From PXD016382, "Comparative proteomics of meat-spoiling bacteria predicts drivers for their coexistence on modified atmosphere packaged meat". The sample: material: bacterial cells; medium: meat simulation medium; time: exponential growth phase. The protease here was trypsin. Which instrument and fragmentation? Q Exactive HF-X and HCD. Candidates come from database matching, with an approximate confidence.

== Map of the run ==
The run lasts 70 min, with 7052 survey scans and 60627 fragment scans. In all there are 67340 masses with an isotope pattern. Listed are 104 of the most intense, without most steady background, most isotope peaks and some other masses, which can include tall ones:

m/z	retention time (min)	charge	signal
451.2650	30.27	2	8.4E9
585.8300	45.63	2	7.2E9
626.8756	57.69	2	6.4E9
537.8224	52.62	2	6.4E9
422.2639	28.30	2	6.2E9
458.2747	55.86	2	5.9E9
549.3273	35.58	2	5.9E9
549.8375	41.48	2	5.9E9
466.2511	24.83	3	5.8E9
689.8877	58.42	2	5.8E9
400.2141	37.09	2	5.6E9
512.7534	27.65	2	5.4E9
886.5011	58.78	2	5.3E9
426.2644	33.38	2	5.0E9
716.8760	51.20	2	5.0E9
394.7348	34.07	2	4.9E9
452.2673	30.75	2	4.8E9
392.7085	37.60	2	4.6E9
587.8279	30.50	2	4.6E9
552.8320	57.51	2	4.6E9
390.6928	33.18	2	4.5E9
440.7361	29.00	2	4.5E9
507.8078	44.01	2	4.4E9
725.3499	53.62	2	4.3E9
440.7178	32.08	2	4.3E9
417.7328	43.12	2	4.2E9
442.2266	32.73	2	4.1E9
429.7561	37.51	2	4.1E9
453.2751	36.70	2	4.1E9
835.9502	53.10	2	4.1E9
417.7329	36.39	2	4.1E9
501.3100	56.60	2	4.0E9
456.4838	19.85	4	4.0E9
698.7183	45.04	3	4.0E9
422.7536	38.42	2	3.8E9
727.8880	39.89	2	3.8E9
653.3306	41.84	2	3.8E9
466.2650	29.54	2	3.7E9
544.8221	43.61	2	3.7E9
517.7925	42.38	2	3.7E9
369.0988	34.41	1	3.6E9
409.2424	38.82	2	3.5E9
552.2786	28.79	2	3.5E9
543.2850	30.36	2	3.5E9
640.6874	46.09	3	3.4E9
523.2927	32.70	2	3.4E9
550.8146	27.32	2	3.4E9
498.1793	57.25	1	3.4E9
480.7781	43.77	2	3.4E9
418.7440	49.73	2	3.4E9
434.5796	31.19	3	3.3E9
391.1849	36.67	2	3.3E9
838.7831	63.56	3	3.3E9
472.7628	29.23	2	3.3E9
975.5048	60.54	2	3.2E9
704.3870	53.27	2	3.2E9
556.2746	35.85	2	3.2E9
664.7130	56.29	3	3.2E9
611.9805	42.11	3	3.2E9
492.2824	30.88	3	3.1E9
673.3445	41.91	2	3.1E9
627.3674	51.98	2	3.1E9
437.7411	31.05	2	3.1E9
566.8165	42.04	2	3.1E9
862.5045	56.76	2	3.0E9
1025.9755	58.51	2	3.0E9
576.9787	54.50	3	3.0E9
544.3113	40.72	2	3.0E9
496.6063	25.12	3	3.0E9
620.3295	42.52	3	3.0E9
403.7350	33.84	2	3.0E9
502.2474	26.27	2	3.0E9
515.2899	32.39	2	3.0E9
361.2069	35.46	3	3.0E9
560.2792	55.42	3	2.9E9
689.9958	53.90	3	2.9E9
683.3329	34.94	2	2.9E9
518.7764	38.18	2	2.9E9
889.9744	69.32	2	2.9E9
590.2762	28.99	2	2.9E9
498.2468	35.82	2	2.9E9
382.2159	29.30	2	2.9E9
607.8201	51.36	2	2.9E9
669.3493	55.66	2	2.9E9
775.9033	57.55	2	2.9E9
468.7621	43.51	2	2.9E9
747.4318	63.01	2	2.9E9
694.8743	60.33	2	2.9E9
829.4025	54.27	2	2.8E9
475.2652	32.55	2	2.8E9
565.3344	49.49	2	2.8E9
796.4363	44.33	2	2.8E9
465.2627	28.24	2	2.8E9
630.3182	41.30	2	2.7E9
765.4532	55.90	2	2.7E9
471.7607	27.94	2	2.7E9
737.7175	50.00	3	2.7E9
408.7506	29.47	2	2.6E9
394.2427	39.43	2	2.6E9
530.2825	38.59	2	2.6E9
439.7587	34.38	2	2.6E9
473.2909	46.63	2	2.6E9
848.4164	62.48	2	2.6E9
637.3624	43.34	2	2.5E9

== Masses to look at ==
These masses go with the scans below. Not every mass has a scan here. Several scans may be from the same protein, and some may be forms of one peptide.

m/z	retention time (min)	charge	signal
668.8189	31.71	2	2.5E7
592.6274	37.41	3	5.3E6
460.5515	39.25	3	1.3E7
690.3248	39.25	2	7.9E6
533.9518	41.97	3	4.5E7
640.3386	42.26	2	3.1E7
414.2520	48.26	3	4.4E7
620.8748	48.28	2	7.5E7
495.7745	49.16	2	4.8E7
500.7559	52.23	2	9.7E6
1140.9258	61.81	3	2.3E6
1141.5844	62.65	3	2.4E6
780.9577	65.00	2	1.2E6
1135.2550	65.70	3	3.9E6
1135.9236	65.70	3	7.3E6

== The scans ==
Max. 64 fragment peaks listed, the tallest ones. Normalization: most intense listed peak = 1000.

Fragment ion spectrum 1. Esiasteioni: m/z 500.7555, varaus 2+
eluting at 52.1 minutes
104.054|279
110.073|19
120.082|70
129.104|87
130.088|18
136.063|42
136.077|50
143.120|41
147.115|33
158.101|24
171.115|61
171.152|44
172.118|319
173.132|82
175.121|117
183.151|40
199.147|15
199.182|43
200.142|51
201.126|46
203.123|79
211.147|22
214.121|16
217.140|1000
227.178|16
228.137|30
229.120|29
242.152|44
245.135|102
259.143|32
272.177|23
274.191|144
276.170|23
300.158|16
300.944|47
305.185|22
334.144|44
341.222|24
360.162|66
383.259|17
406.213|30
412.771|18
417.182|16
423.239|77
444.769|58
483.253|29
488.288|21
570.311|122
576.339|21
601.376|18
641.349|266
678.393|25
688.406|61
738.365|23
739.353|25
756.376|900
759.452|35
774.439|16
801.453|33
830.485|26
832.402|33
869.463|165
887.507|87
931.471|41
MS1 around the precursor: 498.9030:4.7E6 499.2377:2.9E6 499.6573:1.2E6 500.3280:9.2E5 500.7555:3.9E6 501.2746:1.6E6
Putative peptide: MIDAFFTR
Confidence in the match: 99%
Could also be: -
From: YitT family protein (KII88_07570, A0AB35G0A6)
Marked peaks:
ion	m/z
y1	175.121
y2	276.170
y3	423.239
y4	570.311
y5	641.349
y6	756.376
y7	869.463
b2	245.135
b3	360.162
y2-NH3	259.143
y3-NH3	406.213
y6-H2O	738.365
y6-NH3	739.353
a2	217.140
int(ID-CO)	201.126
int(ID)	229.120
int(IDA)	300.158
int(DAF)	334.144
immonium M	104.054
immonium F	120.082

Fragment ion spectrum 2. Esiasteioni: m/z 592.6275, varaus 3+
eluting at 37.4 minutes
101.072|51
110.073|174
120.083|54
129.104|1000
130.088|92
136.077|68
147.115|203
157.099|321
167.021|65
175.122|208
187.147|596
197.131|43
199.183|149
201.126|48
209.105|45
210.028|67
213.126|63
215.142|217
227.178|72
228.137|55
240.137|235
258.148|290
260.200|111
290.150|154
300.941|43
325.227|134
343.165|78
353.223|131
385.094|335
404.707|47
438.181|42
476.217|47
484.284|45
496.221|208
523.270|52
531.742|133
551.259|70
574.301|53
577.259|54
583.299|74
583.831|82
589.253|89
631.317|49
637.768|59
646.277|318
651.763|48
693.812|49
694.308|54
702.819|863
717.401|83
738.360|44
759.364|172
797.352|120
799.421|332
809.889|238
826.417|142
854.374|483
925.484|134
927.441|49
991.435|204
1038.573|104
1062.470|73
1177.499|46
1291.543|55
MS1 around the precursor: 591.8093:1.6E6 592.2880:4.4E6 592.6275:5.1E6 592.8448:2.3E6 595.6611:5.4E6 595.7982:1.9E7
Putative peptide: GVTIINDAHGGYTGEDR as its M+1 isotope
Confidence in the match: 99%
Could also be: -
From: YitT family protein (KII88_07570, A0AB35G0A6)
Marked peaks:
ion	m/z
y1	175.122
y2	290.150
y4	476.217
y5	577.259
y7	797.352
y8	854.374
y9	991.435
y9++	496.221
y10	1062.470
y10++	531.742
y11	1177.499
y11++	589.253
y12	1291.543
y12++	646.277
y13++	702.819
y14++	759.364
y15++	809.889
b2	157.099
b3	258.148
y12-NH3++	637.768
y13-H2O++	693.812
y13-NH3++	694.308
b3-H2O	240.137
b4-H2O	353.223
a2	129.104
int(TI-CO)	187.147
int(TI-H2O)	197.131
int(II-CO)	199.183
int(VT)	201.126
int(AH)	209.105
int(TI)	215.142
int(II)	227.178
int(IN)	228.137
int(IND)	343.165
int(NDAH)	438.181
immonium H	110.073
immonium Y	136.077

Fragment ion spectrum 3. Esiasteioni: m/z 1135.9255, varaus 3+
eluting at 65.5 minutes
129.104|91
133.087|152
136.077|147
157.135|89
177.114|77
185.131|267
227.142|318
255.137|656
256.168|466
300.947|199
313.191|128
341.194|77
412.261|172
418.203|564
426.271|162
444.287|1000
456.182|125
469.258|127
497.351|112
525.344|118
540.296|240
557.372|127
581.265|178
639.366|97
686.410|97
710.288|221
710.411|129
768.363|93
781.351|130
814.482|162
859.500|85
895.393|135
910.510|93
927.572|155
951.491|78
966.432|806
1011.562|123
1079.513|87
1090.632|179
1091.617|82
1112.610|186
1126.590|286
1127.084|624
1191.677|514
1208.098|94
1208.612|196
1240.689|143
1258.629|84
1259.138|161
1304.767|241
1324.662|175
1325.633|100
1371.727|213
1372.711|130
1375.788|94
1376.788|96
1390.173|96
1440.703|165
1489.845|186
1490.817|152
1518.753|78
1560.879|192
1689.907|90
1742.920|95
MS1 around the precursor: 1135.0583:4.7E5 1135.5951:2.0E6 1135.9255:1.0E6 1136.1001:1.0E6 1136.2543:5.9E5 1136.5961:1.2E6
Putative peptide: ALALGVTMMTYPDAVQ[+0.9840]EQIMQTTSIAVAGAHGK as its M+1 isotope
Confidence in the match: 45%
Could also be: ALALGVTMMTYPDAVQEQ[+0.9840]IMQTTSIAVAGAHGK as its M+1 isotope (40%)
From: UDP-N-acetylmuramate--L-alanine ligase (murC, A0AB35FX67)
Marked peaks (first sequence):
ion	m/z
y3	341.194
y5	469.258
y6	540.296
y7	639.366
y8	710.411
y10	910.510
y11	1011.562
y12	1112.610
y13	1240.689
y14	1371.727
y22++	1127.084
y23++	1208.612
y24++	1259.138
y25++	1324.662
y26++	1390.173
y27++	1440.703
y29++	1518.753
b2	185.131
b3	256.168
b5	426.271
b6	525.344
y1-H2O	129.104
a2	157.135
a6	497.351
immonium Y	136.077

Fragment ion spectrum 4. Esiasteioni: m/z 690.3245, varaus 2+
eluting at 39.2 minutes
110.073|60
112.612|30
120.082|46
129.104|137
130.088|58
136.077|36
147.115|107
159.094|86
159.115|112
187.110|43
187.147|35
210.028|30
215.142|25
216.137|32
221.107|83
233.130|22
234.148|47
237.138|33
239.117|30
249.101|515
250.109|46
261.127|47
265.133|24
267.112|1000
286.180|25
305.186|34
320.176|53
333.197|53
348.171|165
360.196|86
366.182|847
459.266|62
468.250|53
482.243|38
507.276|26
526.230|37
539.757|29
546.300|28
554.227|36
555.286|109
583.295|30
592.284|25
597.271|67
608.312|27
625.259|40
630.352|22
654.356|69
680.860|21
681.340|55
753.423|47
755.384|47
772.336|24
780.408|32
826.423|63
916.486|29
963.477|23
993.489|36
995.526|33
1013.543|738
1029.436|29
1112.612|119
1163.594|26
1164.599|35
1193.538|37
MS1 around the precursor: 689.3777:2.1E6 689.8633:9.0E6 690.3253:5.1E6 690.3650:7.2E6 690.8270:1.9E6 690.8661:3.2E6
Putative peptide: SVDDHAFSSTWK
Confidence in the match: 99%
Could also be: -
From: YitT family protein (KII88_07570, A0AB35G0A6)
Marked peaks:
ion	m/z
y1	147.115
y2	333.197
y5	608.312
y6	755.384
y7	826.423
y8	963.477
y8++	482.243
y9++	539.757
y10	1193.538
y10++	597.271
b2	187.110
b5	554.227
b6	625.259
b7	772.336
y1-H2O	129.104
y1-NH3	130.088
b10-H2O	1029.436
a2	159.115
a5	526.230
immonium H	110.073
immonium F	120.082
immonium W	159.094
Probable co-eluting peptide: EHVPYVVSYASK/2 at m/z 689.86, with y2 234.148, b2 267.112, y3 305.186, b3 366.182, y4 468.250, y5 555.286, y6 654.356, y7 753.423, y8 916.486, y9 1013.543, y10 1112.612

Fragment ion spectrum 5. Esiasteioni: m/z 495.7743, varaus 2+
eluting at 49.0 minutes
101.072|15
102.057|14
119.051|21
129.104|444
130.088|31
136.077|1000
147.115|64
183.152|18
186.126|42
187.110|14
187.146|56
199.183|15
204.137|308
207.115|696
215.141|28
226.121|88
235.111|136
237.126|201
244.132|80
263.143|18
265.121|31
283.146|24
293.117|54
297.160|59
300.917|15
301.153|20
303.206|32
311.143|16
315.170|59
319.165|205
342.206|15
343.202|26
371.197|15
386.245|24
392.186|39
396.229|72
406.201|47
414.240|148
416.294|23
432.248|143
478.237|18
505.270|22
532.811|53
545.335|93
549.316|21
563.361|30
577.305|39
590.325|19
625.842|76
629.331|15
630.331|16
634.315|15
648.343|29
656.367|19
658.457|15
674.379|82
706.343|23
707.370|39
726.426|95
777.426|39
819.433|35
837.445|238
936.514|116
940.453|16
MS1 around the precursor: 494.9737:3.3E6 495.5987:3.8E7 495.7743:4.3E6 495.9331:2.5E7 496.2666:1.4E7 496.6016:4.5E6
Putative peptide: TYYFIGVK
Confidence in the match: 70%
Could also be: TYYFIVGK (25%)
From: UDP-N-acetylmuramate--L-alanine ligase (murC, A0AB35FX67), if the peptide is right
Marked peaks (first sequence):
ion	m/z
y1	147.115
y3	303.206
y4	416.294
y5	563.361
y6	726.426
b2	265.121
y1-H2O	129.104
y1-NH3	130.088
a2	237.126
immonium Y	136.077
Probable co-eluting peptide: AYADKVYEIIDGK/3 at m/z 495.60, with y2 204.137, b2 235.111, y3 319.165, y4 432.248, y5 545.335, b6 648.343, y6 674.379, y7 837.445, y8 936.514, b8 940.453

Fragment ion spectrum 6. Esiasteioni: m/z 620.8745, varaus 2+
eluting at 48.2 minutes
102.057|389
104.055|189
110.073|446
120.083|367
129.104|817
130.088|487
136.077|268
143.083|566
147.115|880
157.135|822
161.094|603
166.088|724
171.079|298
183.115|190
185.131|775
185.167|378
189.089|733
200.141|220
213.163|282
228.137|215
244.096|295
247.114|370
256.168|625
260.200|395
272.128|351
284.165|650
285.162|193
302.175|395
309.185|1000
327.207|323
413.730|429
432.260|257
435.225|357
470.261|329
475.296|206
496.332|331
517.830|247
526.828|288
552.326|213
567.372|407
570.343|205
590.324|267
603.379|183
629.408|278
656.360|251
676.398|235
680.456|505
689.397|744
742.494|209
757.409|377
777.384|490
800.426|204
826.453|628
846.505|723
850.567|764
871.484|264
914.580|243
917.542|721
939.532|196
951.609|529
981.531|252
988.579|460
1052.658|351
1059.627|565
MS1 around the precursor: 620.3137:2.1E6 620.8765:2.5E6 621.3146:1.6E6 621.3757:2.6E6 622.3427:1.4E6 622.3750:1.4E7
Putative peptide: TSTTGLLAHVLK
Confidence in the match: 99%
Could also be: -
From: UDP-N-acetylmuramate--L-alanine ligase (murC, A0AB35FX67)
Marked peaks:
ion	m/z
y1	147.115
y2	260.200
y4	496.332
y5	567.372
y6	680.456
y8	850.567
y9	951.609
y10	1052.658
y10++	526.828
y11++	570.343
b2	189.089
b10	981.531
y1-H2O	129.104
y1-NH3	130.088
y10-H2O++	517.830
b2-H2O	171.079
b3-H2O	272.128
b7-H2O	656.360
a2	161.094
immonium H	110.073

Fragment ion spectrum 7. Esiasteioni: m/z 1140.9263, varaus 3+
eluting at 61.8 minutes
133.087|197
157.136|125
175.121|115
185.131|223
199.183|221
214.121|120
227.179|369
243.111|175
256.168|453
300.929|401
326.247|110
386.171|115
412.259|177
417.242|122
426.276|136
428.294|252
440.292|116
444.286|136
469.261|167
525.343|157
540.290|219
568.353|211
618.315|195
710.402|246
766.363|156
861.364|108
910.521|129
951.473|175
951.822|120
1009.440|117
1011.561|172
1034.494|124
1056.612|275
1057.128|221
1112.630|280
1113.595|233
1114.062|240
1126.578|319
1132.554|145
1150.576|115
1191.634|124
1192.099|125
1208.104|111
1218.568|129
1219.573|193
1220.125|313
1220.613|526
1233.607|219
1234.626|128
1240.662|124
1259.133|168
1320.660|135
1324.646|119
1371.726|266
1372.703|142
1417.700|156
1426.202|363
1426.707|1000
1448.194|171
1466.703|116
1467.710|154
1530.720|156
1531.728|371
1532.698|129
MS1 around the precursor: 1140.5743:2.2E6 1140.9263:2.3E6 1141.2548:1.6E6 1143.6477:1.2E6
Putative peptide: ALALGVTMM[+15.9949]TYPDAVQEQIMQTTSIAVAGAHGK as its M+1 isotope
Confidence in the match: 45%
Could also be: ALALGVTM[+15.9949]MTYPDAVQEQIMQTTSIAVAGAHGK as its M+1 isotope (45%)
From: UDP-N-acetylmuramate--L-alanine ligase (murC, A0AB35FX67)
Marked peaks (first sequence):
ion	m/z
y5	469.261
y6	540.290
y8	710.402
y10	910.521
y11	1011.561
y12	1112.630
y13	1240.662
y14	1371.726
y22++	1126.578
y23++	1208.104
y27++	1448.194
b2	185.131
b3	256.168
b5	426.276
b6	525.343
b11-H2O	1150.576
a2	157.136
int(QEQ)	386.171

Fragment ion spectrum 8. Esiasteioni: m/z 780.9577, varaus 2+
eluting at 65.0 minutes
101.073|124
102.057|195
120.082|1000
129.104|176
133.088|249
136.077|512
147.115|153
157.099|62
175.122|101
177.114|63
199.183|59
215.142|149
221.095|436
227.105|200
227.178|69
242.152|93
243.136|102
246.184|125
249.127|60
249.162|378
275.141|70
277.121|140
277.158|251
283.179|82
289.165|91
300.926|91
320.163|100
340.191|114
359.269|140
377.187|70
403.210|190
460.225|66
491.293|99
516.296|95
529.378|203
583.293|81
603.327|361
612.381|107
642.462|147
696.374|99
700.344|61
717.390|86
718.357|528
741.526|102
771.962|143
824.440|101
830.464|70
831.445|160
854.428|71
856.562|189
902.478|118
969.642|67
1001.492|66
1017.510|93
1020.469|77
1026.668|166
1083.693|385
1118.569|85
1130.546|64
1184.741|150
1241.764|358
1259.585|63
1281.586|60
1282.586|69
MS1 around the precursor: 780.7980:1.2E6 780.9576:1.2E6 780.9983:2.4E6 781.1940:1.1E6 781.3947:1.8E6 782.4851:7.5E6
Putative peptide: YGVGTGGLDVIGLLVK
Confidence in the match: 90%
Could also be: -
From: YitT family protein (KII88_07570, A0AB35G0A6)
Marked peaks:
ion	m/z
y1	147.115
y2	246.184
y3	359.269
y5	529.378
y6	642.462
y7	741.526
y8	856.562
y9	969.642
y10	1026.668
y11	1083.693
y12	1184.741
y13	1241.764
b2	221.095
b3	320.163
b4	377.187
y1-H2O	129.104
y13-H2O++	612.381
b5-H2O	460.225
precursor-H2O++	771.962
immonium Y	136.077

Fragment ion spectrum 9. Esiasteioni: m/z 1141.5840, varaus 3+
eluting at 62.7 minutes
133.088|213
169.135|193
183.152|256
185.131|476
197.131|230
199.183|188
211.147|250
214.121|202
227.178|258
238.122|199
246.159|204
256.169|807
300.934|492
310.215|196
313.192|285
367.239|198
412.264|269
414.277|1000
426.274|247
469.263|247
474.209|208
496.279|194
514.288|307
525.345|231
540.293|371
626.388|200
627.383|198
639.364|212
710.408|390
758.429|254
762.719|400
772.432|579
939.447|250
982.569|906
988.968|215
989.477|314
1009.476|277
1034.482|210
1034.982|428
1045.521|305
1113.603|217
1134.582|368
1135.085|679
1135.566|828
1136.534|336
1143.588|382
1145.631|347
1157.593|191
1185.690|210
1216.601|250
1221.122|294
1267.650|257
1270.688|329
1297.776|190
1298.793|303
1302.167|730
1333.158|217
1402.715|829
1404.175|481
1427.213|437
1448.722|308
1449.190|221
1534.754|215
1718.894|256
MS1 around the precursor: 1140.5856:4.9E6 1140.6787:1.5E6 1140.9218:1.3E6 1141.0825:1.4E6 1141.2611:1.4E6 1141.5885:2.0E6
Putative peptide: ALALGVTMMTYPDAVQEQIM[+15.9949]Q[+0.9840]TTSIAVAGAHGK as its M+2 isotope
Confidence in the match: 35%
Could also be: ALALGVTMMTYPDAVQ[+0.9840]EQIM[+15.9949]QTTSIAVAGAHGK as its M+2 isotope (25%); ALALGVTMMTYPDAVQEQ[+0.9840]IM[+15.9949]QTTSIAVAGAHGK as its M+2 isotope (25%)
From: UDP-N-acetylmuramate--L-alanine ligase (murC, A0AB35FX67)
Marked peaks (first sequence):
ion	m/z
y5	469.263
y6	540.293
y7	639.364
y8	710.408
y22++	1135.085
y23++	1216.601
b2	185.131
b3	256.169
b5	426.274
b6	525.345
b7	626.388
b15	1534.754
b11-H2O	1134.582

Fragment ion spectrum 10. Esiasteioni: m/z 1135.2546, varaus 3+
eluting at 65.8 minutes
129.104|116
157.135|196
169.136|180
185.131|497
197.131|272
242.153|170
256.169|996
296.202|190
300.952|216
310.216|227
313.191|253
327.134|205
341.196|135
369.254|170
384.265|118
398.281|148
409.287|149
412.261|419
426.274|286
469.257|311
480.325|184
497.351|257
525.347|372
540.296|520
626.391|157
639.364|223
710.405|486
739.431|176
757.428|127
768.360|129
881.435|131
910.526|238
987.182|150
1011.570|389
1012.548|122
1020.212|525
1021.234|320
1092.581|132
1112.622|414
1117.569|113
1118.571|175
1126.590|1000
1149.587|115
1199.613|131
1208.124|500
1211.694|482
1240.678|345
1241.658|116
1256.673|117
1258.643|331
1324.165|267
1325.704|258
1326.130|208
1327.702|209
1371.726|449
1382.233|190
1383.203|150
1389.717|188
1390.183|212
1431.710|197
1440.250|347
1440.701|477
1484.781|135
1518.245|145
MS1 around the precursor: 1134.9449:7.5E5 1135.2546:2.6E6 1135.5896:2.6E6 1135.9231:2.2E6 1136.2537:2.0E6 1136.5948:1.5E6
Putative peptide: ALALGVTMMTYPDAVQEQIMQTTSIAVAGAHGK
Confidence in the match: 99%
Could also be: -
From: UDP-N-acetylmuramate--L-alanine ligase (murC, A0AB35FX67)
Marked peaks:
ion	m/z
y3	341.196
y5	469.257
y6	540.296
y7	639.364
y8	710.405
y10	910.526
y11	1011.570
y12	1112.622
y13	1240.678
y14	1371.726
y22++	1126.590
y23++	1208.124
y24++	1258.643
y25++	1324.165
y29++	1518.245
b2	185.131
b3	256.169
b4	369.254
b5	426.274
b6	525.347
b7	626.391
b8	757.428
y1-H2O	129.104
y22-H2O++	1117.569
y23-NH3++	1199.613
y27-NH3++	1431.710
b8-H2O	739.431
a2	157.135
a5	398.281
a6	497.351
int(QI)	242.153

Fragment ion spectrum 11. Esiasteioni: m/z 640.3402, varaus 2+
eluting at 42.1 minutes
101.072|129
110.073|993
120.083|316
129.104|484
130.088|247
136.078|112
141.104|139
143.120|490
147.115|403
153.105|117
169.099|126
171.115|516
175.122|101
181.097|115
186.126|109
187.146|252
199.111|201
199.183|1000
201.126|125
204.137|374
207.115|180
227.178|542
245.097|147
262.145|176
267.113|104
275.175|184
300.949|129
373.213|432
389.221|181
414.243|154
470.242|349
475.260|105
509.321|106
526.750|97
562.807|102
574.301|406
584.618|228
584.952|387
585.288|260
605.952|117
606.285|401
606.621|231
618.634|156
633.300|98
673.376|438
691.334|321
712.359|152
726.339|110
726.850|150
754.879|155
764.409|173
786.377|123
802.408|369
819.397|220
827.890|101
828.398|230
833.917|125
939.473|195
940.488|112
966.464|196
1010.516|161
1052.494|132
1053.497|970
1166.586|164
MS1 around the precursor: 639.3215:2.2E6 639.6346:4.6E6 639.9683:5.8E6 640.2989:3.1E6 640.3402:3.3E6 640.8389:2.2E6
Putative peptide: ILSFQSENVDK
Confidence in the match: 99%
Could also be: -
From: UDP-N-acetylmuramate--L-alanine ligase (murC, A0AB35FX67)
Marked peaks:
ion	m/z
y1	147.115
y2	262.145
y4	475.260
y6	691.334
y7	819.397
y8	966.464
y9	1053.497
y10	1166.586
b2	227.178
y1-H2O	129.104
y1-NH3	130.088
a2	199.183
immonium Q	101.072
immonium F	120.083
Probable co-eluting peptide: TPM[+15.9949]M[+15.9949]WDIAHEVGQNAGK/3 at m/z 639.63, with b2 199.111, y2 204.137, y3 275.175, y4 389.221, y6 574.301, y7 673.376, y9 939.473, y10 1010.516

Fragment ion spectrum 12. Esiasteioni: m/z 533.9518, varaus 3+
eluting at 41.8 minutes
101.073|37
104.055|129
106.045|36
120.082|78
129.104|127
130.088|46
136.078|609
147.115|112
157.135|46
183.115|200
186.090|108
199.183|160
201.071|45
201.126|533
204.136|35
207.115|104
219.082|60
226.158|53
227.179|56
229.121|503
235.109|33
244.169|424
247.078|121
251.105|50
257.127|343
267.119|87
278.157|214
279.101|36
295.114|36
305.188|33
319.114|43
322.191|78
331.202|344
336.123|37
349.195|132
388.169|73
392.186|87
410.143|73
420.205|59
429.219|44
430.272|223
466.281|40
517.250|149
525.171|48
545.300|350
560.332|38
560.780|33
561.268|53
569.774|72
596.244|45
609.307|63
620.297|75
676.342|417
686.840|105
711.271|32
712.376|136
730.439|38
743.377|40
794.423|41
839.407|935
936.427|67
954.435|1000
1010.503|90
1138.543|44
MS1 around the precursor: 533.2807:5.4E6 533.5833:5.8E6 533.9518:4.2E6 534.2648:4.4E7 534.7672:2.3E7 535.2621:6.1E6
Putative peptide: ILSFQSENVDKYR as its M+1 isotope
Confidence in the match: 55%
Could also be: -
From: UDP-N-acetylmuramate--L-alanine ligase (murC, A0AB35FX67), if the peptide is right
Marked peaks:
ion	m/z
y3	466.281
y6	794.423
y8	1010.503
y9	1138.543
y9++	569.774
y11++	686.840
y12++	743.377
b2	227.179
y9-H2O++	560.780
y9-NH3++	561.268
a2	199.183
immonium Q	101.073
immonium F	120.082
immonium Y	136.078

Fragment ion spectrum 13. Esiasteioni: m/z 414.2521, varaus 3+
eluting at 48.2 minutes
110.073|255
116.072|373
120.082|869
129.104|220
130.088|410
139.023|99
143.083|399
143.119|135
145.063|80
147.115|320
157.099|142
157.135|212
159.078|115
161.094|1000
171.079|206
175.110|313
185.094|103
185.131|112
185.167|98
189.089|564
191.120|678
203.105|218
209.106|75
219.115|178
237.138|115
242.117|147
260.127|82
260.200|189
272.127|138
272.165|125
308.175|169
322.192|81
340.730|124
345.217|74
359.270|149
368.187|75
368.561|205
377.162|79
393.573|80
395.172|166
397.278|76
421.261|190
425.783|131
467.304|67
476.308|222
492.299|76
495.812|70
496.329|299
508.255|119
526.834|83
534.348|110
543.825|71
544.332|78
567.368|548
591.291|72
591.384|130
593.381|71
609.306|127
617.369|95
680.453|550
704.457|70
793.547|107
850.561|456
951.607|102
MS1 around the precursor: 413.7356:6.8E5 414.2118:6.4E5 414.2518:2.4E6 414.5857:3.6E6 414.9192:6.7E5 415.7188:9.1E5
Same neutral mass as scan 6, in a different charge state and at about the same time. The peaks in common include scan 6's y1, y2, y4, y5, y6, y8, y9 and y10++.
Putative peptide: TSTTGLLAHVLK
Confidence in the match: 99%
Could also be: -
From: UDP-N-acetylmuramate--L-alanine ligase (murC, A0AB35FX67)
Marked peaks:
ion	m/z
y1	147.115
y2	260.200
y3	359.270
y4	496.329
y5	567.368
y6	680.453
y6++	340.730
y8	850.561
y8++	425.783
y9	951.607
y9++	476.308
y10++	526.834
b2	189.089
y1-H2O	129.104
y1-NH3	130.088
y9-H2O++	467.304
b2-H2O	171.079
b3-H2O	272.127
a2	161.094
int(LA-CO)	157.135
int(TG)	159.078
int(TT-CO)	175.110
int(TT-H2O)	185.094
int(LA)	185.131
int(TT)	203.105
int(AH)	209.106
int(HV)	237.138
int(TTG-H2O)	242.117
int(TTG)	260.127
int(TGL)	272.165
int(AHV)	308.175
int(LAH)	322.192
int(LAHV)	421.261
immonium H	110.073

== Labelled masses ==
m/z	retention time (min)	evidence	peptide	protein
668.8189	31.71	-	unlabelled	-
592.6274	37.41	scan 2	GVTIINDAHGGYTGEDR as its M+1 isotope	YitT family protein (A0AB35G0A6)
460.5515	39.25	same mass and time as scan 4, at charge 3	SVDDHAFSSTWK	YitT family protein (A0AB35G0A6)
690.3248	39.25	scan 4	SVDDHAFSSTWK	YitT family protein (A0AB35G0A6)
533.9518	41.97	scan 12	ILSFQSENVDKYR as its M+1 isotope (uncertain)	murC, if the peptide is right
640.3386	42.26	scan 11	ILSFQSENVDK	murC
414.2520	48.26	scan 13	TSTTGLLAHVLK	murC
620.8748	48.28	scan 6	TSTTGLLAHVLK	murC
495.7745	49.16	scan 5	TYYFIGVK (uncertain)	murC, if the peptide is right
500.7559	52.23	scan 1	MIDAFFTR	YitT family protein (A0AB35G0A6)
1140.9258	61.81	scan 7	ALALGVTMM[+15.9949]TYPDAVQEQIMQTTSIAVAGAHGK as its M+1 isotope (site uncertain)	murC
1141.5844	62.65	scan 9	ALALGVTMMTYPDAVQEQIM[+15.9949]Q[+0.9840]TTSIAVAGAHGK as its M+2 isotope (uncertain)	murC
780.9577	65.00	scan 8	YGVGTGGLDVIGLLVK	YitT family protein (A0AB35G0A6)
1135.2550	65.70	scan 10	ALALGVTMMTYPDAVQEQIMQTTSIAVAGAHGK	murC
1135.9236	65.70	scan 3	ALALGVTMMTYPDAVQ[+0.9840]EQIMQTTSIAVAGAHGK as its M+1 isotope (uncertain)	murC

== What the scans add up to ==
- Scans 1, 2, 4 and 8: 4 peptides of YitT family protein (KII88_07570, A0AB35G0A6). These scans cover residues 134-149, 193-200, 227-243 and 264-275 of its 288 residues.
- Scans 3, 6, 7, 9, 10, 11 and 13: 3 peptides of UDP-N-acetylmuramate--L-alanine ligase (murC, A0AB35FX67). These scans cover residues 51-61 and 83-127 of its 444 residues. Scans 5 and 12 may belong here too.